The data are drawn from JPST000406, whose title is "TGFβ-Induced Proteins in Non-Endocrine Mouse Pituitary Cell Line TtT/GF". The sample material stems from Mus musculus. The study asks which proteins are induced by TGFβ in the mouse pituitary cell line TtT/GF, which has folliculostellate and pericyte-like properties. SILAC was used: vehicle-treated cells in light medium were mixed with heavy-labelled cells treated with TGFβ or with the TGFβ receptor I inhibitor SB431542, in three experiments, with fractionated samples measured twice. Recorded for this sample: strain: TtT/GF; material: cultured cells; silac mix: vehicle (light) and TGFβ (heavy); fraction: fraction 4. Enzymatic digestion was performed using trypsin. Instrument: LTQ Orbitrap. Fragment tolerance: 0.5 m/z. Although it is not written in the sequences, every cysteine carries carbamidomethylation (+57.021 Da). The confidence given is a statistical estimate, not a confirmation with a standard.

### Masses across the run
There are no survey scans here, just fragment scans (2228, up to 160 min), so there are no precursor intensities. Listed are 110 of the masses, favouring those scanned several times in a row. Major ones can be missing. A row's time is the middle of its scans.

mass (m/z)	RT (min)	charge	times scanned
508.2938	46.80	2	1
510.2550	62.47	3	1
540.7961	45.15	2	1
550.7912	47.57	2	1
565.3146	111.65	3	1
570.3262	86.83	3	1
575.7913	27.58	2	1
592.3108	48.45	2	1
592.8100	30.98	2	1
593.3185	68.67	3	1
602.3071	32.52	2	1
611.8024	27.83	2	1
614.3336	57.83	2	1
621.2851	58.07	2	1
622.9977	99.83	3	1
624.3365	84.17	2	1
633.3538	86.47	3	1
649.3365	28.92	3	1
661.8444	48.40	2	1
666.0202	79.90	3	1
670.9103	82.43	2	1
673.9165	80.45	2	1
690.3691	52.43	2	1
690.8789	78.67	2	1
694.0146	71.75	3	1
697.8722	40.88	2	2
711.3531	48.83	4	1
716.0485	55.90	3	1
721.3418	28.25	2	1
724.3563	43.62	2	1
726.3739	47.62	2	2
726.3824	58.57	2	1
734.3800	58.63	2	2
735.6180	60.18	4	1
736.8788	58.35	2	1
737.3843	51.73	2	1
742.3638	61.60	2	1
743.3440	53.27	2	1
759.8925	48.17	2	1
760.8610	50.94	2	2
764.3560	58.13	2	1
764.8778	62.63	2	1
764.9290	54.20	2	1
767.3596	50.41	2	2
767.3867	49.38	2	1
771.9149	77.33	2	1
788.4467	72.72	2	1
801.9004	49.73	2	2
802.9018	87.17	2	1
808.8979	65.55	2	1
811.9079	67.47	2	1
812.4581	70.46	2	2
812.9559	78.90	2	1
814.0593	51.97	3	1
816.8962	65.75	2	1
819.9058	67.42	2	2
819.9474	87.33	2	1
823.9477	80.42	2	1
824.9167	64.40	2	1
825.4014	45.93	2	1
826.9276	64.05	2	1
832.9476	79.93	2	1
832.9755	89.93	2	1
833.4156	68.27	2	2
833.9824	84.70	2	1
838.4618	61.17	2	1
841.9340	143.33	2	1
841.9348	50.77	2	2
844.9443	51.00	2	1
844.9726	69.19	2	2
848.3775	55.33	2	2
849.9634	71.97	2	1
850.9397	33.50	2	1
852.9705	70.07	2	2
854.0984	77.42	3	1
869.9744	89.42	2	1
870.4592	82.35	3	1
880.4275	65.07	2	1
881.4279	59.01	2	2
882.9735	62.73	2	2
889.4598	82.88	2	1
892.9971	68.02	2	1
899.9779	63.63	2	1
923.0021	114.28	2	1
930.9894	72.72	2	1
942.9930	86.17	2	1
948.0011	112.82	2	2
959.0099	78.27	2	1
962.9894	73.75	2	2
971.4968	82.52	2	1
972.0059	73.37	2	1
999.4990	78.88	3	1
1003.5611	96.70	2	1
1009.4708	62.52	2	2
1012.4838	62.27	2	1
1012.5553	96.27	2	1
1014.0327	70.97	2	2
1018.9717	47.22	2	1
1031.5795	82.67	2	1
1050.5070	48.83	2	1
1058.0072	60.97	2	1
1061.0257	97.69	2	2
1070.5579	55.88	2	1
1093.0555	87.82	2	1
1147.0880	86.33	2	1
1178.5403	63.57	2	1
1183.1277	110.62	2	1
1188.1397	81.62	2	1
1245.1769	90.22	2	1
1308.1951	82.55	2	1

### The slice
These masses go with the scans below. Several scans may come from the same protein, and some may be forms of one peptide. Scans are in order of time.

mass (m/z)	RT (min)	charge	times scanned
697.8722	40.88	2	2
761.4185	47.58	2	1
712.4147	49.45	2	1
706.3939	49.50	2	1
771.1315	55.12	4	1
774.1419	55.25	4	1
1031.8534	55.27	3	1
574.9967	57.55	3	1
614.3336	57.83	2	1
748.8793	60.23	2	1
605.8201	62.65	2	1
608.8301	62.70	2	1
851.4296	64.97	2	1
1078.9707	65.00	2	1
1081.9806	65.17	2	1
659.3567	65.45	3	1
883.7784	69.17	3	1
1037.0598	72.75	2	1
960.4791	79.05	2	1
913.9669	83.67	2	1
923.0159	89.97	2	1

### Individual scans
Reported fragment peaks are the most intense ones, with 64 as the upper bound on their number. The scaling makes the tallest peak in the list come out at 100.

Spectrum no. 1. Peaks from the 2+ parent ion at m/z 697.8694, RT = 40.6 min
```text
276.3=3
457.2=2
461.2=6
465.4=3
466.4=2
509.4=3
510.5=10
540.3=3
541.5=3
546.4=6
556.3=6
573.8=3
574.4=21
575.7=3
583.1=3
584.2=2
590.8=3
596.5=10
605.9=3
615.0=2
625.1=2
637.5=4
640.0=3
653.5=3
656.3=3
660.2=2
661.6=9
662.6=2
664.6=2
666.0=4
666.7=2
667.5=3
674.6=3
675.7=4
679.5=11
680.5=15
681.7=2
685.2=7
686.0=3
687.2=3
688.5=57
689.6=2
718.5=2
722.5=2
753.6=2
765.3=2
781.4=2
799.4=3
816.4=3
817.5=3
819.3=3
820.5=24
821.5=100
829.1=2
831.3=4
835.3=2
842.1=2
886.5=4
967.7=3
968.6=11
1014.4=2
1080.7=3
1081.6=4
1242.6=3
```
Top hit: IAELM[Oxidation]PGASGAEVK[Label:13C(6)] (very strong, 99%)
Protein: 26S proteasome regulatory subunit 8 (Psmc5, P62196)
Labelled peaks:
| m/z | ion |
|---|---|
| 509.4 | y5 |
| 596.5 | y6 |
| 667.5 | y7 |
| 821.5 | y9 |
| 968.6 | y10 |
| 1081.6 | y11 |
| 605.9 | y12(2+) |
| 574.4 | b5 |
| 799.4 | b8 |
| 886.5 | b9 |
| 1242.6 | b13 |
| 556.3 | b5-H2O |
| 653.5 | b6-H2O |
| 546.4 | a5 |
| 688.5 | prec-H2O(2+) |

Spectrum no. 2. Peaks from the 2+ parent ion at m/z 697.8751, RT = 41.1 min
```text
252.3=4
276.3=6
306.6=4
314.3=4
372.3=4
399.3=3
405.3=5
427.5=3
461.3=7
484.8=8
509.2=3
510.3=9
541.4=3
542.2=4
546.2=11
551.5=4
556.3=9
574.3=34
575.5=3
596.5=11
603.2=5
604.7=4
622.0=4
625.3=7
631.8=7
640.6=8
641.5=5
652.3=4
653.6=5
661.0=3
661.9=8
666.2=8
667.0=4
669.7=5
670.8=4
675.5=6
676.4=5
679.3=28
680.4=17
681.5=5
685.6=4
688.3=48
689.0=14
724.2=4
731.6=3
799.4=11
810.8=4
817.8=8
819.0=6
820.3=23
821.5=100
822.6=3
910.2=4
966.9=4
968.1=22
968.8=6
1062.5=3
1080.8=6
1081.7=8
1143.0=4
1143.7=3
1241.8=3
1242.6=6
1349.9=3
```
Same precursor as scan 1 and at about the same time. Recurring here: scan 1's b5, b8, b13, y5, y6, y9 and y11.
Top hit: IAELM[Oxidation]PGASGAEVK[Label:13C(6)] (strong, 90%)
Protein: 26S proteasome regulatory subunit 8 (Psmc5, P62196)
Labelled peaks:
| m/z | ion |
|---|---|
| 252.3 | y2 |
| 509.2 | y5 |
| 596.5 | y6 |
| 821.5 | y9 |
| 484.8 | y10(2+) |
| 1081.7 | y11 |
| 541.4 | y11(2+) |
| 574.3 | b5 |
| 799.4 | b8 |
| 1143.7 | b12 |
| 1242.6 | b13 |
| 556.3 | b5-H2O |
| 399.3 | a4 |
| 546.2 | a5 |
| 689.0 | prec-H2O(2+) |
| 822.6 | y9 isotope |

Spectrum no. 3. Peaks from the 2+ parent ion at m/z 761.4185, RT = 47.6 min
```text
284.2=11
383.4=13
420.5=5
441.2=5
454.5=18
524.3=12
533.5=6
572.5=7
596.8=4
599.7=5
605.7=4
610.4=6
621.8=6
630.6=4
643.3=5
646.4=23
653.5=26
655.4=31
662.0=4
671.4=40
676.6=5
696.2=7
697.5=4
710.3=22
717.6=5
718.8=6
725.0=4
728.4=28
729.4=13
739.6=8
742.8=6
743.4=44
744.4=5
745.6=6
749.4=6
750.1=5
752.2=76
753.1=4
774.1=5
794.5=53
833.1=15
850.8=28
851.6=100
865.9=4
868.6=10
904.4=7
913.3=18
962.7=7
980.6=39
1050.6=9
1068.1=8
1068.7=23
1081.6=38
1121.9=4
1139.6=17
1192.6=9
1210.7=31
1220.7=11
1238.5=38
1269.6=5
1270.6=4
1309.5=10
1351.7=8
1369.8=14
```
Top hit: VLVETEGP[Oxidation]AGVAVMK[Label:13C(6)] (very strong, 99%)
Protein: Enoyl-CoA delta isomerase 1, mitochondrial (Eci1, P42125)
Labelled peaks:
| m/z | ion |
|---|---|
| 284.2 | y2 |
| 383.4 | y3 |
| 454.5 | y4 |
| 610.4 | y6 |
| 794.5 | y8 |
| 851.6 | y9 |
| 980.6 | y10 |
| 1081.6 | y11 |
| 1210.7 | y12 |
| 1309.5 | y13 |
| 655.4 | y13(2+) |
| 441.2 | b4 |
| 671.4 | b6 |
| 728.4 | b7 |
| 1068.7 | b11 |
| 1139.6 | b12 |
| 1238.5 | b13 |
| 1369.8 | b14 |
| 962.7 | y10-H2O |
| 1192.6 | y12-H2O |
| 646.4 | y13-H2O(2+) |
| 524.3 | b5-H2O |
| 653.5 | b6-H2O |
| 710.3 | b7-H2O |
| 1050.6 | b11-H2O |
| 1220.7 | b13-H2O |
| 1351.7 | b14-H2O |
| 752.2 | prec-H2O(2+) |
| 729.4 | b7 isotope |

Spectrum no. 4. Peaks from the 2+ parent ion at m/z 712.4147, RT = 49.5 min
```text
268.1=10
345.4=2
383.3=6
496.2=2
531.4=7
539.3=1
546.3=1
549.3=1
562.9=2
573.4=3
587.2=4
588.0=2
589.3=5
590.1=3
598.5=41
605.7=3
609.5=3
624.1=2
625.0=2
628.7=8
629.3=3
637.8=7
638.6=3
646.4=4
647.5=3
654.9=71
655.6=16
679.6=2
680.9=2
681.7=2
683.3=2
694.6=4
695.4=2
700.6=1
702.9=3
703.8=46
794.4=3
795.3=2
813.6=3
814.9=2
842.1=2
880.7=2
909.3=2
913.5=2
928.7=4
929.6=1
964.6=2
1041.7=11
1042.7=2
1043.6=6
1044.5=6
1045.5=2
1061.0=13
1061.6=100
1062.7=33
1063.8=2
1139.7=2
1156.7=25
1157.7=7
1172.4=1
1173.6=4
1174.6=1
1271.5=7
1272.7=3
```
Top hit: DLK[Label:13C(6)]PQNLLIDDK[Label:13C(6)] (very strong, 99%)
Protein: Cyclin-dependent kinase 1 (Cdk1, P11440)
Labelled peaks:
| m/z | ion |
|---|---|
| 268.1 | y2 |
| 383.3 | y3 |
| 496.2 | y4 |
| 609.5 | y5 |
| 964.6 | y8 |
| 1061.6 | y9 |
| 531.4 | y9(2+) |
| 598.5 | y10(2+) |
| 654.9 | y11(2+) |
| 928.7 | b8 |
| 1041.7 | b9 |
| 1156.7 | b10 |
| 1043.6 | y9-H2O |
| 345.4 | b3-H2O |
| 703.8 | prec-H2O(2+) |
| 929.6 | b8 isotope |
| 1042.7 | b9 isotope |
| 1062.7 | y9 isotope |
| 1157.7 | b10 isotope |

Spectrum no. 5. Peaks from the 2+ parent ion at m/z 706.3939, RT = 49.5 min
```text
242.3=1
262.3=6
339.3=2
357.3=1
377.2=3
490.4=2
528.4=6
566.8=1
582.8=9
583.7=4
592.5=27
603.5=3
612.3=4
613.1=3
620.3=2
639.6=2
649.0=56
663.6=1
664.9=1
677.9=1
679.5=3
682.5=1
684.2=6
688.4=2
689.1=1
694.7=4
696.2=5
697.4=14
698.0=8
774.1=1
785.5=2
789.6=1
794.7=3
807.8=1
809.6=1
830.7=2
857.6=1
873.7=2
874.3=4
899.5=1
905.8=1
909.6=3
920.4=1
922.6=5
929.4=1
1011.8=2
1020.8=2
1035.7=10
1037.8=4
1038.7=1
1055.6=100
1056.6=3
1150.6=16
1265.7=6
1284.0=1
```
Top hit: DLKPQNLLIDDK (very strong, 99%)
Protein: Cyclin-dependent kinase 1 (Cdk1, P11440)
Labelled peaks:
| m/z | ion |
|---|---|
| 262.3 | y2 |
| 377.2 | y3 |
| 603.5 | y5 |
| 1055.6 | y9 |
| 528.4 | y9(2+) |
| 592.5 | y10(2+) |
| 649.0 | y11(2+) |
| 696.2 | b6 |
| 922.6 | b8 |
| 1035.7 | b9 |
| 1150.6 | b10 |
| 1265.7 | b11 |
| 1037.8 | y9-H2O |
| 679.5 | b6-NH3 |
| 697.4 | prec-H2O(2+) |
| 1038.7 | y9-H2O isotope |
| 1056.6 | y9 isotope |

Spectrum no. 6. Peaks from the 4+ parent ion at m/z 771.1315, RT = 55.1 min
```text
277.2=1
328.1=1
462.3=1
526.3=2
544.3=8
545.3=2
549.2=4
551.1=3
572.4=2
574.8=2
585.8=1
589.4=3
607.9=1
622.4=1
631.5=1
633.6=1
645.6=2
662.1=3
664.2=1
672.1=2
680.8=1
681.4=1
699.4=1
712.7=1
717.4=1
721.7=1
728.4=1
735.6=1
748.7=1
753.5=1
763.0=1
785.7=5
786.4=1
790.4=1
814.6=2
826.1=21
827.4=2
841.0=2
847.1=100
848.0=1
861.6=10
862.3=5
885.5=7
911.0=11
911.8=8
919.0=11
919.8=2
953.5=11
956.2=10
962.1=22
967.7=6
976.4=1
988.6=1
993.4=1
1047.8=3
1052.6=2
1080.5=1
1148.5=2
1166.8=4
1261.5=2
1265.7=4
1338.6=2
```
Top hit: VVETDPSPYCIVAPDTVIHCEGEPIKR (very strong, 99%)
Protein: Transitional endoplasmic reticulum ATPase (Vcp, Q01853)
Labelled peaks:
| m/z | ion |
|---|---|
| 826.1 | y14(2+) |
| 551.1 | y14(3+) |
| 861.6 | y15(2+) |
| 911.0 | y16(2+) |
| 967.7 | y17(2+) |
| 785.7 | y20(3+) |
| 847.1 | y22(3+) |
| 885.5 | y23(3+) |
| 919.0 | y24(3+) |
| 962.1 | y25(3+) |
| 544.3 | b5 |
| 526.3 | b5-H2O |
| 956.2 | y25-H2O(3+) or y25-NH3(3+) |
| 545.3 | b5 isotope |

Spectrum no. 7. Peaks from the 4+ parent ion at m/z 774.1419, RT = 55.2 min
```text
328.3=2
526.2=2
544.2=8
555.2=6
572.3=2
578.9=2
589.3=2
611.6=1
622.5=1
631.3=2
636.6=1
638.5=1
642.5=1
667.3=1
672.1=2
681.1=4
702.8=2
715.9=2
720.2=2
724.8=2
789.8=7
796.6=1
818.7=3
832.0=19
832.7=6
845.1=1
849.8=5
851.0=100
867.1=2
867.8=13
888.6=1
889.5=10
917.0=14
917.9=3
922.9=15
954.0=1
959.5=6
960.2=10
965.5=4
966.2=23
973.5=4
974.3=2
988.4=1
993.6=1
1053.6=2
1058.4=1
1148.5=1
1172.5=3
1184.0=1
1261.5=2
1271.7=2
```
Against scan 6, the neutral mass is about 12.04 Da heavier. Recurring here: scan 6's b5. Moved by the same mass, divided by the ion's charge: that scan's y14(2+) to 832.0, y14(3+) to 555.2, y15(2+) to 867.8, y16(2+) to 917.0, y17(2+) to 973.5.
Top hit: VVETDPSPYCIVAPDTVIHCEGEPIK[Label:13C(6)]R[Label:13C(6)] (strong, 90%)
Protein: Transitional endoplasmic reticulum ATPase (Vcp, Q01853)
Labelled peaks:
| m/z | ion |
|---|---|
| 832.0 | y14(2+) |
| 555.2 | y14(3+) |
| 867.8 | y15(2+) |
| 578.9 | y15(3+) |
| 917.0 | y16(2+) |
| 973.5 | y17(2+) |
| 1053.6 | y18(2+) |
| 702.8 | y18(3+) |
| 818.7 | y21(3+) |
| 851.0 | y22(3+) |
| 889.5 | y23(3+) |
| 544.2 | b5 |
| 526.2 | b5-H2O |
| 922.9 | b17(2+) or y24(3+) |
| 960.2 | y25-H2O(3+) or y25-NH3(3+) |
| 966.2 | y25(3+) or b26-H2O(3+) |

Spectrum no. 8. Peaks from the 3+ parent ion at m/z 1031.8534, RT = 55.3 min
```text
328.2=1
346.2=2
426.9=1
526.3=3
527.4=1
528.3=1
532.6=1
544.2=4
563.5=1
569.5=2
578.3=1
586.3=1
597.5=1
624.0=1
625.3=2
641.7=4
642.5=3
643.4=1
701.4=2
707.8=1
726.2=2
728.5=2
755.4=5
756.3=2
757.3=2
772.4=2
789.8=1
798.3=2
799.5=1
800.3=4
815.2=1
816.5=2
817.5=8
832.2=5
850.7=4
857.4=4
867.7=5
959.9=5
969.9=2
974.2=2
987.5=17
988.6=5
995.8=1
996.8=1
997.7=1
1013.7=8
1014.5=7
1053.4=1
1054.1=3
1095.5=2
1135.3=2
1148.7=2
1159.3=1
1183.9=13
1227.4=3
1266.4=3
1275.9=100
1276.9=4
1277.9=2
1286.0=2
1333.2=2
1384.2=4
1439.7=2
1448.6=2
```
Same neutral mass as scan 7, at another charge and at about the same time. Recurring here: scan 7's b5, y14(2+) and y15(2+).
Top hit: VVETDPSPYCIVAPDTVIHCEGEPIK[Label:13C(6)]R[Label:13C(6)] (very strong, 99%)
Protein: Transitional endoplasmic reticulum ATPase (Vcp, Q01853)
Labelled peaks:
| m/z | ion |
|---|---|
| 726.2 | y12(2+) |
| 832.2 | y14(2+) |
| 867.7 | y15(2+) |
| 757.3 | y19(3+) |
| 1183.9 | y20(2+) |
| 1227.4 | y21(2+) |
| 1275.9 | y22(2+) |
| 544.2 | b5 |
| 526.3 | b5-H2O |
| 527.4 | b5-H2O isotope |

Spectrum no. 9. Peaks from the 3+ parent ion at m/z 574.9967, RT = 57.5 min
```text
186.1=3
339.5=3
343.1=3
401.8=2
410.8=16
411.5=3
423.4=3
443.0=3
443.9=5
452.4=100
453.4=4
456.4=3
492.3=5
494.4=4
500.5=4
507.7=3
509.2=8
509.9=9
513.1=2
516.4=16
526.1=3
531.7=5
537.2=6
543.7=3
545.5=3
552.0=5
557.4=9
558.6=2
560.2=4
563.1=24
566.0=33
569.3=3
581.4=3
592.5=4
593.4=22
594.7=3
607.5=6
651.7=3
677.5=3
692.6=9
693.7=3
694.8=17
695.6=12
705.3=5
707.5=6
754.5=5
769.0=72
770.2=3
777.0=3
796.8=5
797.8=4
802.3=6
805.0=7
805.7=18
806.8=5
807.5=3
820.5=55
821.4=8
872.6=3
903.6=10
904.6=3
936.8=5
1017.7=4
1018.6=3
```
Top hit: IPEHDLDPNVTIILK[Label:13C(6)] (very strong, 99%)
Protein: Ribosome-binding protein 1 (Rrbp1, Q99PL5)
Labelled peaks:
| m/z | ion |
|---|---|
| 593.4 | y5 |
| 692.6 | y6 |
| 903.6 | y8 |
| 452.4 | y8(2+) |
| 509.9 | y9(2+) |
| 805.7 | y14(2+) |
| 705.3 | b6 |
| 820.5 | b7 |
| 410.8 | b7(2+) |
| 516.4 | b9(2+) |
| 566.0 | b10(2+) |
| 693.7 | y6 isotope |
| 821.4 | b7 isotope |
| 904.6 | y8 isotope |

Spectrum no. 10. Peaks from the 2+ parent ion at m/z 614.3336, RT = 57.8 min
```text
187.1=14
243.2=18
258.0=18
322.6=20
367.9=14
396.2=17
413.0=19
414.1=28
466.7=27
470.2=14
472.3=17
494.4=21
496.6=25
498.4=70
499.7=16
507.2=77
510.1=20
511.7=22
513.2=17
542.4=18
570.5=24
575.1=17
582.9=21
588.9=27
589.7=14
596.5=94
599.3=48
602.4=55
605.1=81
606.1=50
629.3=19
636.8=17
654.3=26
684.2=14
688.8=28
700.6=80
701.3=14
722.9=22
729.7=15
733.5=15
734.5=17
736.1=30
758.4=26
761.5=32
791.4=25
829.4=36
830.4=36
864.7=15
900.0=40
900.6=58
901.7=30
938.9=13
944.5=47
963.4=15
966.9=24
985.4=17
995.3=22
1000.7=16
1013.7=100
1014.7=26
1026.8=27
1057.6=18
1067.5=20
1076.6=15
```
Top hit: TILAETEGM[Oxidation]LK[Label:13C(6)] (very strong, 99%)
Protein: Ribosome-binding protein 1 (Rrbp1, Q99PL5)
Labelled peaks:
| m/z | ion |
|---|---|
| 413.0 | y3 |
| 470.2 | y4 |
| 599.3 | y5 |
| 700.6 | y6 |
| 829.4 | y7 |
| 900.6 | y8 |
| 1013.7 | y9 |
| 507.2 | y9(2+) |
| 629.3 | b6 |
| 758.4 | b7 |
| 396.2 | y3-NH3 |
| 944.5 | b9-H2O |
| 1057.6 | b10-H2O |
| 187.1 | a2 |
| 605.1 | prec-H2O(2+) |
| 901.7 | y8 isotope |
| 1014.7 | y9 isotope |

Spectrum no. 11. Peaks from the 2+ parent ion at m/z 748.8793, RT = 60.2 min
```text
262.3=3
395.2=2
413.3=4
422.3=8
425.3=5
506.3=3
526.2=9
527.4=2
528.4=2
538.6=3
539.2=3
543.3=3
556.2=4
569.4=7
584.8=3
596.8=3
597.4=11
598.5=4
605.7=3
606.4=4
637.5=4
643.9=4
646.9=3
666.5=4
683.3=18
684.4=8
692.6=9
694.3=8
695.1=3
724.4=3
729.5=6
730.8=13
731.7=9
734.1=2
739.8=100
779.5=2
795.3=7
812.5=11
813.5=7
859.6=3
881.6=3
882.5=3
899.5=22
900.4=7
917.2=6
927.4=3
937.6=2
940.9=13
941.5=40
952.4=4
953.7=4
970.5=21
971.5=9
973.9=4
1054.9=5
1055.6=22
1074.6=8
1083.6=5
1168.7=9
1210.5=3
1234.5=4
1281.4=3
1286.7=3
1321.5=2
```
Top hit: QSIINPDWNFEK[Label:13C(6)] (very strong, 99%)
Protein: Vesicle-fusing ATPase (Nsf, P46460)
Labelled peaks:
| m/z | ion |
|---|---|
| 543.3 | y4 |
| 729.5 | y5 |
| 941.5 | y7 |
| 1055.6 | y8 |
| 1168.7 | y9 |
| 526.2 | y4-NH3 |
| 425.3 | b4-NH3 |
| 539.2 | b5-NH3 |
| 937.6 | b8-NH3 |
| 739.8 | prec-H2O(2+) |
| 527.4 | y4-NH3 isotope |

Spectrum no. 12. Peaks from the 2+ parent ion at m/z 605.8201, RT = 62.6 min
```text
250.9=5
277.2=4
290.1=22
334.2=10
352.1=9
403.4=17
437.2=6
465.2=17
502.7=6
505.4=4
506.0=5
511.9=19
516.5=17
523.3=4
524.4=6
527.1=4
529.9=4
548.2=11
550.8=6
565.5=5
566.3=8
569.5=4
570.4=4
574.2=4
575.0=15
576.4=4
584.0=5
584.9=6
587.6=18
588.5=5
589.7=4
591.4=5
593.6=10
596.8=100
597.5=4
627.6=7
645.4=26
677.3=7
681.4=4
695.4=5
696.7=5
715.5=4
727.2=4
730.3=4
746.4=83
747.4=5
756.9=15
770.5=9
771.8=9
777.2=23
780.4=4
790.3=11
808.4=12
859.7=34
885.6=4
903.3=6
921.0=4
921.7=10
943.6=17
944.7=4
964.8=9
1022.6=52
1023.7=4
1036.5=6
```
Top hit: TSYLTELIDR (very strong, 99%)
Protein: Serine/threonine-protein kinase 24 (Stk24, Q99KH8) (or a close relative)
Labelled peaks:
| m/z | ion |
|---|---|
| 290.1 | y2 |
| 403.4 | y3 |
| 516.5 | y4 |
| 645.4 | y5 |
| 746.4 | y6 |
| 859.7 | y7 |
| 1022.6 | y8 |
| 511.9 | y8(2+) |
| 352.1 | b3 |
| 465.2 | b4 |
| 566.3 | b5 |
| 695.4 | b6 |
| 808.4 | b7 |
| 921.7 | b8 |
| 1036.5 | b9 |
| 334.2 | b3-H2O |
| 677.3 | b6-H2O |
| 790.3 | b7-H2O |
| 437.2 | a4 |
| 596.8 | prec-H2O(2+) |
| 747.4 | y6 isotope |
| 1023.7 | y8 isotope |

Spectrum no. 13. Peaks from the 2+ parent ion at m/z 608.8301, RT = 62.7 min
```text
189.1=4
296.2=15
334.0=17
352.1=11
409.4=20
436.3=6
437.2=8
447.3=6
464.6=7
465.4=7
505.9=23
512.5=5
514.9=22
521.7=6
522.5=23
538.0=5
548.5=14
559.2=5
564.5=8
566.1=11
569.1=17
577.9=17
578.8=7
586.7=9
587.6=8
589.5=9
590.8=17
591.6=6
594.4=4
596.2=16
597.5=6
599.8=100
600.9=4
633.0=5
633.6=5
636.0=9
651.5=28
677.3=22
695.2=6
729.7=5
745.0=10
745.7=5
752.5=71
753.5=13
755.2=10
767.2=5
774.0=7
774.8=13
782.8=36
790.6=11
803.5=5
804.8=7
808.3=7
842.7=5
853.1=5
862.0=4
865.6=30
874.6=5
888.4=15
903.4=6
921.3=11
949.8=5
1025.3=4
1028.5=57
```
Compared with scan 12, this peptide measures about 6.02 Da heavier. Recurring here: scan 12's b3, b5, b6, b7 and b8. Moved by the same mass: scan 12's y2 to 296.2, y3 to 409.4, y4 to 522.5, y5 to 651.5, y6 to 752.5.
Top hit: TSYLTELIDR[Label:13C(6)] (very strong, 99%)
Protein: Serine/threonine-protein kinase 24 (Stk24, Q99KH8) (or a close relative)
Labelled peaks:
| m/z | ion |
|---|---|
| 296.2 | y2 |
| 409.4 | y3 |
| 522.5 | y4 |
| 651.5 | y5 |
| 752.5 | y6 |
| 865.6 | y7 |
| 1028.5 | y8 |
| 514.9 | y8(2+) |
| 189.1 | b2 |
| 352.1 | b3 |
| 566.1 | b5 |
| 695.2 | b6 |
| 808.3 | b7 |
| 921.3 | b8 |
| 334.0 | b3-H2O |
| 447.3 | b4-H2O |
| 677.3 | b6-H2O |
| 903.4 | b8-H2O |
| 437.2 | a4 |
| 599.8 | prec-H2O(2+) |
| 753.5 | y6 isotope |

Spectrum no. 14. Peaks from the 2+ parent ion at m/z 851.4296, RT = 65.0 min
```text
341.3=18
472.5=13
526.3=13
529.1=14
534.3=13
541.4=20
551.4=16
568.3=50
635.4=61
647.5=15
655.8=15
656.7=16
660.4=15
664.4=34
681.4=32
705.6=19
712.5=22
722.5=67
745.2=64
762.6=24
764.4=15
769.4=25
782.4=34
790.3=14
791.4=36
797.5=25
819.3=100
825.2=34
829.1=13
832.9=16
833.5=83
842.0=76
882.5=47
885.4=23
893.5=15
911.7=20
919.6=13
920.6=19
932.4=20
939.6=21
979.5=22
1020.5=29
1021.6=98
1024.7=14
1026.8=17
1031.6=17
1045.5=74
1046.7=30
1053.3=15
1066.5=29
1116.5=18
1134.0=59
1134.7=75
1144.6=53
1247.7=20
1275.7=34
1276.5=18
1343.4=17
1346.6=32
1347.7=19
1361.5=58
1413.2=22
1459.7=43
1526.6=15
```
Top hit: VINQILTEM[Oxidation]DGMSTK[Label:13C(6)] (moderate, 65%); VINQILTEMDGM[Oxidation]STK[Label:13C(6)] (very weak, 30%)
These differ only in where the modification sits.
Protein: Transitional endoplasmic reticulum ATPase (Vcp, Q01853)
Labelled peaks for the first candidate:
| m/z | ion |
|---|---|
| 341.3 | y3 |
| 529.1 | y5 |
| 791.4 | y7 |
| 1021.6 | y9 |
| 1134.7 | y10 |
| 1247.7 | y11 |
| 745.2 | y13(2+) |
| 568.3 | b5 |
| 681.4 | b6 |
| 782.4 | b7 |
| 911.7 | b8 |
| 1361.5 | b12 |
| 1116.5 | y10-H2O |
| 551.4 | b5-NH3 |
| 664.4 | b6-NH3 |
| 764.4 | b7-H2O |
| 893.5 | b8-H2O |
| 1343.4 | b12-H2O |
| 842.0 | prec-H2O(2+) |

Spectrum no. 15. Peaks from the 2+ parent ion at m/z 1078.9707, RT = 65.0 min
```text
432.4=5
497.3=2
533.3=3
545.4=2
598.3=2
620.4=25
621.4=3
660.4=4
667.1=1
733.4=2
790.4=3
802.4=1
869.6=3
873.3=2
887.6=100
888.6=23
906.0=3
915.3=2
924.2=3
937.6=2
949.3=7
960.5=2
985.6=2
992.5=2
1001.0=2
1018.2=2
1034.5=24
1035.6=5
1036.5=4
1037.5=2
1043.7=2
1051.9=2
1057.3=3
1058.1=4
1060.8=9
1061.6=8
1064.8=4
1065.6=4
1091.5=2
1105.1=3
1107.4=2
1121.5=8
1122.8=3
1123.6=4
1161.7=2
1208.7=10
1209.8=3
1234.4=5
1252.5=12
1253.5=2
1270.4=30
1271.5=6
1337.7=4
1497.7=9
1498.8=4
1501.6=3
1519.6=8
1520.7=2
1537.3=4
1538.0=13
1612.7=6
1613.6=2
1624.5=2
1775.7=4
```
Top hit: YFAYDCESSFPGISTGPMK (very strong, 99%)
Protein: Laminin subunit beta-1 (Lamb1, P02469)
Labelled peaks:
| m/z | ion |
|---|---|
| 432.4 | y4 |
| 533.3 | y5 |
| 620.4 | y6 |
| 733.4 | y7 |
| 790.4 | y8 |
| 887.6 | y9 |
| 1034.5 | y10 |
| 1121.5 | y11 |
| 1208.7 | y12 |
| 1337.7 | y13 |
| 1497.7 | y14 |
| 1612.7 | y15 |
| 1775.7 | y16 |
| 924.2 | y17(2+) |
| 660.4 | b5 |
| 949.3 | b7 |
| 1123.6 | b9 |
| 1270.4 | b10 |
| 1538.0 | b13 |
| 869.6 | y9-H2O |
| 802.4 | b6-H2O |
| 1252.5 | b10-H2O |
| 1519.6 | b13-H2O |
| 621.4 | y6 isotope |
| 888.6 | y9 isotope |
| 1035.6 | y10 isotope |
| 1209.8 | y12 isotope |
| 1253.5 | b10-H2O isotope |
| 1271.5 | b10 isotope |
| 1498.8 | y14 isotope |
| 1520.7 | b13-H2O isotope |
| 1613.6 | y15 isotope |

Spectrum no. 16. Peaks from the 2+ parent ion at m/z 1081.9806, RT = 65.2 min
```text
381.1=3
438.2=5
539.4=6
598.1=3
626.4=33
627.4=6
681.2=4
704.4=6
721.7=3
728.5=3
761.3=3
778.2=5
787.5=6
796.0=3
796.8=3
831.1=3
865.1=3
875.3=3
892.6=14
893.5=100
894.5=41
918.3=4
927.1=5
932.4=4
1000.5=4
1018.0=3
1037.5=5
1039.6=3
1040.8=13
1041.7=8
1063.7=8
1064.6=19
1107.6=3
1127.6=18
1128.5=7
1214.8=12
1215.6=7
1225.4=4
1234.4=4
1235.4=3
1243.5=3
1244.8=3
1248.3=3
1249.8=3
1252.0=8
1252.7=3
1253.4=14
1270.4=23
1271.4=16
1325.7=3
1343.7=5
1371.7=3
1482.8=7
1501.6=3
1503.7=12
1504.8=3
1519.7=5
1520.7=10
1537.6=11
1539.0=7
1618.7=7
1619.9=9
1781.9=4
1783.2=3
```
Relative to scan 15, the neutral mass is about 6.02 Da heavier. Recurring here: scan 15's b10 and b13. Shifted by that mass: that scan's y5 to 539.4, y6 to 626.4, y9 to 893.5, y11 to 1127.6, y12 to 1214.8.
Top hit: YFAYDCESSFPGISTGPMK[Label:13C(6)] (very strong, 99%)
Protein: Laminin subunit beta-1 (Lamb1, P02469)
Labelled peaks:
| m/z | ion |
|---|---|
| 381.1 | y3 |
| 539.4 | y5 |
| 626.4 | y6 |
| 893.5 | y9 |
| 1127.6 | y11 |
| 1214.8 | y12 |
| 1343.7 | y13 |
| 1503.7 | y14 |
| 1618.7 | y15 |
| 1781.9 | y16 |
| 927.1 | y17(2+) |
| 1000.5 | y18(2+) |
| 1270.4 | b10 |
| 1537.6 | b13 |
| 1325.7 | y13-H2O |
| 932.4 | b7-NH3 |
| 1519.7 | b13-H2O |
| 627.4 | y6 isotope |
| 894.5 | y9 isotope |
| 1128.5 | y11 isotope |
| 1215.6 | y12 isotope |
| 1271.4 | b10 isotope |
| 1504.8 | y14 isotope |

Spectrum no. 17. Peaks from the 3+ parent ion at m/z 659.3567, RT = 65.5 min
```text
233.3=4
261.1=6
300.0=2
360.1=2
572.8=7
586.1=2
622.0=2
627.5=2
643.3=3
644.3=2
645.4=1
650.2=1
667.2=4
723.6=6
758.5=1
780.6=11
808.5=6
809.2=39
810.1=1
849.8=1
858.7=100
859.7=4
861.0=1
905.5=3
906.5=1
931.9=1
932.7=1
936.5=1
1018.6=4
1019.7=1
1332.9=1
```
Top hit: LFVGNLPADITEDEFK[Label:13C(6)]R[Label:13C(6)] (strong, 90%)
Protein: Splicing factor, proline- and glutamine-rich (Sfpq, Q8VIJ6)
Labelled peaks:
| m/z | ion |
|---|---|
| 667.2 | y11(2+) |
| 723.6 | y12(2+) |
| 780.6 | y13(2+) |
| 809.2 | y14(2+) |
| 858.7 | y15(2+) |
| 572.8 | y15(3+) |
| 261.1 | b2 |
| 233.3 | a2 |

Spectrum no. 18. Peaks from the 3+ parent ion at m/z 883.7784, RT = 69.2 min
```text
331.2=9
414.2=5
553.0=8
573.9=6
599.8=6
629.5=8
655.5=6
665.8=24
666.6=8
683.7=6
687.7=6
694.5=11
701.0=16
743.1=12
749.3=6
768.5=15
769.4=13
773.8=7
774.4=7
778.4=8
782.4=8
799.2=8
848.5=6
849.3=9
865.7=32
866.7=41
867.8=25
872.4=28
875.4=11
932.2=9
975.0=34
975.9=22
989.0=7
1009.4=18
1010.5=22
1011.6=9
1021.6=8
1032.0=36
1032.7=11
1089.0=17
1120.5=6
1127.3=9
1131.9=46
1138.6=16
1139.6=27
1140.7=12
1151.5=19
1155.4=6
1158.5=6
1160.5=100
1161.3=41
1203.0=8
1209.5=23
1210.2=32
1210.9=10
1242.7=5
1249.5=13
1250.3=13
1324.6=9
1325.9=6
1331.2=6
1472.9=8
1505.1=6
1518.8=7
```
Top hit: CAVGSILSEGEESPSPELIHLYQK[Label:13C(6)] (strong, 90%)
Protein: Testis-expressed protein 264 homolog (Tex264, E9Q137)
Labelled peaks:
| m/z | ion |
|---|---|
| 694.5 | y5 |
| 573.9 | y9(2+) |
| 665.8 | y11(2+) |
| 866.7 | y15(2+) |
| 975.0 | y17(2+) |
| 1131.9 | y20(2+) |
| 1160.5 | y21(2+) |
| 1209.5 | y22(2+) |
| 331.2 | b3 |
| 865.7 | b17(2+) |
| 1249.5 | b23(2+) |
| 1032.7 | y8-NH3 |

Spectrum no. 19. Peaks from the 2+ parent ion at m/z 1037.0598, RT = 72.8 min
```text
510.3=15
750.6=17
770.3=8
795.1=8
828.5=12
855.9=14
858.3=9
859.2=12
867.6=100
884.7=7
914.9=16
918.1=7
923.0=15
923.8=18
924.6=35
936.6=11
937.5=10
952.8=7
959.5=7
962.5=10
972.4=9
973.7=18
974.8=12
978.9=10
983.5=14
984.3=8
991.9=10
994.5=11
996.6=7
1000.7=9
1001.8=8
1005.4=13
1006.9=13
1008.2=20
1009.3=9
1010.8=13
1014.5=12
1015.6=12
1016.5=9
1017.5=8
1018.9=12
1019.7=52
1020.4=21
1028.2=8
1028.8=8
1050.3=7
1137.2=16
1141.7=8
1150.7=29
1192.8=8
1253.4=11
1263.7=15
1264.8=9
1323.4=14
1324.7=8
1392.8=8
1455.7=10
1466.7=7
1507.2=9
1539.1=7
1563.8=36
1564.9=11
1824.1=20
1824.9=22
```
Top hit: K[Label:13C(6)]FLDGNELTLADCNLLPK[Label:13C(6)] (very strong, 99%)
Protein: Chloride intracellular channel protein 1 (Clic1, Q9Z1Q5)
Labelled peaks:
| m/z | ion |
|---|---|
| 750.6 | y6 |
| 936.6 | y8 |
| 1150.7 | y10 |
| 1263.7 | y11 |
| 1392.8 | y12 |
| 1563.8 | y14 |
| 510.3 | b4 |
| 855.9 | b15(2+) |
| 1824.1 | b16 |
| 1466.7 | b13-NH3 |
| 996.6 | a9 |
| 1028.2 | prec-H2O(2+) |
| 1264.8 | y11 isotope |
| 1564.9 | y14 isotope |
| 1824.9 | b16 isotope |

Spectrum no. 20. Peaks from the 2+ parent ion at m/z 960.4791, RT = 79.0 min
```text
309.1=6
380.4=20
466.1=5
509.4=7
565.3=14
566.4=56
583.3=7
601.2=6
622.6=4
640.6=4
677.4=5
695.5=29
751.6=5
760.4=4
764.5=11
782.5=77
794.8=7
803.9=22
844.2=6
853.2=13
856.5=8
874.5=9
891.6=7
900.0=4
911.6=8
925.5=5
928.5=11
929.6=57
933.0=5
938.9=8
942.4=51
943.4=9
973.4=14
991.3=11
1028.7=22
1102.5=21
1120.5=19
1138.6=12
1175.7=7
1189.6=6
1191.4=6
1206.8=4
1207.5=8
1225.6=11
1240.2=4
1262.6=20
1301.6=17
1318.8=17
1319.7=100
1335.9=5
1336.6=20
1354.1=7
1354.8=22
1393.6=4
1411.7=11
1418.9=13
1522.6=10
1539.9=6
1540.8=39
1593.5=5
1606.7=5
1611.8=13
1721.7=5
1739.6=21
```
Top hit: TLVSTVGSM[Oxidation]VFSEGEAQR[Label:13C(6)] (very strong, 99%)
Protein: Ribosome-binding protein 1 (Rrbp1, Q99PL5)
Labelled peaks:
| m/z | ion |
|---|---|
| 309.1 | y2 |
| 380.4 | y3 |
| 509.4 | y4 |
| 566.4 | y5 |
| 695.5 | y6 |
| 782.5 | y7 |
| 929.6 | y8 |
| 1028.7 | y9 |
| 1175.7 | y10 |
| 1262.6 | y11 |
| 1319.7 | y12 |
| 1418.9 | y13 |
| 760.4 | y14(2+) |
| 1606.7 | y15 |
| 803.9 | y15(2+) |
| 601.2 | b6 |
| 1138.6 | b11 |
| 1225.6 | b12 |
| 1354.8 | b13 |
| 1411.7 | b14 |
| 1540.8 | b15 |
| 1611.8 | b16 |
| 677.4 | y6-H2O |
| 764.5 | y7-H2O |
| 911.6 | y8-H2O |
| 1301.6 | y12-H2O |
| 751.6 | y14-H2O(2+) |
| 583.3 | b6-H2O |
| 640.6 | b7-H2O |
| 874.5 | b9-H2O |
| 973.4 | b10-H2O |
| 1120.5 | b11-H2O |
| 1336.6 | b13-H2O |
| 1393.6 | b14-H2O |
| 1522.6 | b15-H2O |

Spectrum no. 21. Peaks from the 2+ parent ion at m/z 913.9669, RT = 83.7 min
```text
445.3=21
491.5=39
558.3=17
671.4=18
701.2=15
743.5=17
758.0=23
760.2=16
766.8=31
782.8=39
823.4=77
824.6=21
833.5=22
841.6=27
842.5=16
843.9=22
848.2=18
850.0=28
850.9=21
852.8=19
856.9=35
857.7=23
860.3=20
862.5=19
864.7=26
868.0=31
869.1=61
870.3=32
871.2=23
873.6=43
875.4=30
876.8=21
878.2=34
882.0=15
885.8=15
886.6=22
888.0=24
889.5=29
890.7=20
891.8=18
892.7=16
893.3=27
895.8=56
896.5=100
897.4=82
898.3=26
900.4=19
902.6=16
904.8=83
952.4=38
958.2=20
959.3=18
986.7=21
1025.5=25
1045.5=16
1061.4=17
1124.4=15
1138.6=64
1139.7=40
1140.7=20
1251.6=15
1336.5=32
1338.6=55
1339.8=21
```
Top hit: YVLLSIWEGCDPVNR[Label:13C(6)] (very strong, 99%)
Protein: Prolyl endopeptidase (Prep, Q9QUR6)
Labelled peaks:
| m/z | ion |
|---|---|
| 491.5 | y4 |
| 823.4 | y7 |
| 952.4 | y8 |
| 1138.6 | y9 |
| 1251.6 | y10 |
| 1338.6 | y11 |
| 782.8 | y13(2+) |
| 875.4 | b7 |
| 1061.4 | b9 |
| 1336.5 | b11 |
| 558.3 | b5-H2O |
| 671.4 | b6-H2O |
| 986.7 | b8-H2O |
| 904.8 | prec-H2O(2+) |
| 824.6 | y7 isotope |
| 1139.7 | y9 isotope |
| 1339.8 | y11 isotope |

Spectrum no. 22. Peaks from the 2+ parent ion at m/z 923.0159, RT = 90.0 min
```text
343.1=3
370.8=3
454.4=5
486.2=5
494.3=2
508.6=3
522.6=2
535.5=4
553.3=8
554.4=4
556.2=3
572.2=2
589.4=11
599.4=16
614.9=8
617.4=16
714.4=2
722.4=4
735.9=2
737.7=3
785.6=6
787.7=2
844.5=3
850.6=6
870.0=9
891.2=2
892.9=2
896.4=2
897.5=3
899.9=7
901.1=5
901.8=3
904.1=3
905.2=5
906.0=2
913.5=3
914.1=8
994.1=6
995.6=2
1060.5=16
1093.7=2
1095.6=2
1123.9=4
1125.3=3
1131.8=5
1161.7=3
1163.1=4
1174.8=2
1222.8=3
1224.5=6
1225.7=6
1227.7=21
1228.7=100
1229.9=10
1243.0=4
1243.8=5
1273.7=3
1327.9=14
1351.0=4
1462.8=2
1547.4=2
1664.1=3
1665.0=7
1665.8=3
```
Top hit: LSGIM[Oxidation]VPAPIQDLEALR[Label:13C(6)] (very strong, 99%)
Protein: Ataxin-10 (Atxn10, P28658)
Labelled peaks:
| m/z | ion |
|---|---|
| 494.3 | y4 |
| 722.4 | y6 |
| 850.6 | y7 |
| 1060.5 | y9 |
| 1131.8 | y10 |
| 1228.7 | y11 |
| 614.9 | y11(2+) |
| 1327.9 | y12 |
| 617.4 | b6 |
| 714.4 | b7 |
| 785.6 | b8 |
| 995.6 | b10 |
| 1665.0 | b16 |
| 599.4 | b6-H2O |
| 1462.8 | b14-H2O |
| 589.4 | a6 or y5-H2O |
| 914.1 | prec-H2O(2+) |
| 1229.9 | y11 isotope |
| 1665.8 | b16 isotope |

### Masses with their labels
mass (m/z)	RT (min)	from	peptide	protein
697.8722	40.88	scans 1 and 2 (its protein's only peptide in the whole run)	IAELM[Oxidation]PGASGAEVK[Label:13C(6)]	Psmc5 (rests on one peptide)
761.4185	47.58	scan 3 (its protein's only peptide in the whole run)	VLVETEGP[Oxidation]AGVAVMK[Label:13C(6)]	Eci1 (rests on one peptide)
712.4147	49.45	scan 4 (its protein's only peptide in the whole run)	DLK[Label:13C(6)]PQNLLIDDK[Label:13C(6)]	Cdk1 (rests on one peptide)
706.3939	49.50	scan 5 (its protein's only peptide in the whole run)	DLKPQNLLIDDK	Cdk1 (rests on one peptide)
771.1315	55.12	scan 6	VVETDPSPYCIVAPDTVIHCEGEPIKR	Vcp
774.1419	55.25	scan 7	VVETDPSPYCIVAPDTVIHCEGEPIK[Label:13C(6)]R[Label:13C(6)]	Vcp
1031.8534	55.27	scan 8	VVETDPSPYCIVAPDTVIHCEGEPIK[Label:13C(6)]R[Label:13C(6)]	Vcp
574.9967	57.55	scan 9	IPEHDLDPNVTIILK[Label:13C(6)]	Rrbp1
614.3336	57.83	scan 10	TILAETEGM[Oxidation]LK[Label:13C(6)]	Rrbp1
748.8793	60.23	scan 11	QSIINPDWNFEK[Label:13C(6)]	Nsf
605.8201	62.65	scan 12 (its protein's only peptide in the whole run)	TSYLTELIDR	Stk24 (or a close relative) (rests on one peptide)
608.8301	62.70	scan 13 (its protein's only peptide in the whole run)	TSYLTELIDR[Label:13C(6)]	Stk24 (or a close relative) (rests on one peptide)
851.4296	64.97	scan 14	VINQILTEM[Oxidation]DGMSTK[Label:13C(6)] (site uncertain)	Vcp
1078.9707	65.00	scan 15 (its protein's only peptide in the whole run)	YFAYDCESSFPGISTGPMK	Lamb1 (rests on one peptide)
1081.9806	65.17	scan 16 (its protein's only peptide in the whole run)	YFAYDCESSFPGISTGPMK[Label:13C(6)]	Lamb1 (rests on one peptide)
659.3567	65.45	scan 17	LFVGNLPADITEDEFK[Label:13C(6)]R[Label:13C(6)]	Sfpq
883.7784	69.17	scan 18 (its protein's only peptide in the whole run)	CAVGSILSEGEESPSPELIHLYQK[Label:13C(6)]	Tex264 (rests on one peptide)
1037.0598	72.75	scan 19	K[Label:13C(6)]FLDGNELTLADCNLLPK[Label:13C(6)]	Clic1
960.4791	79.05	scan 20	TLVSTVGSM[Oxidation]VFSEGEAQR[Label:13C(6)]	Rrbp1
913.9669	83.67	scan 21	YVLLSIWEGCDPVNR[Label:13C(6)]	Prep
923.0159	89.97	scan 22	LSGIM[Oxidation]VPAPIQDLEALR[Label:13C(6)]	Atxn10

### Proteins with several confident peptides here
- Scans 6, 7, 8 and 14: 2 peptides of Transitional endoplasmic reticulum ATPase (Vcp, Q01853). These scans cover residues 165-191 and 600-614 of its 806 residues.
- Scans 9, 10 and 20: 3 peptides of Ribosome-binding protein 1 (Rrbp1, Q99PL5). These scans cover residues 83-97, 855-872 and 1332-1342 of its 1605 residues.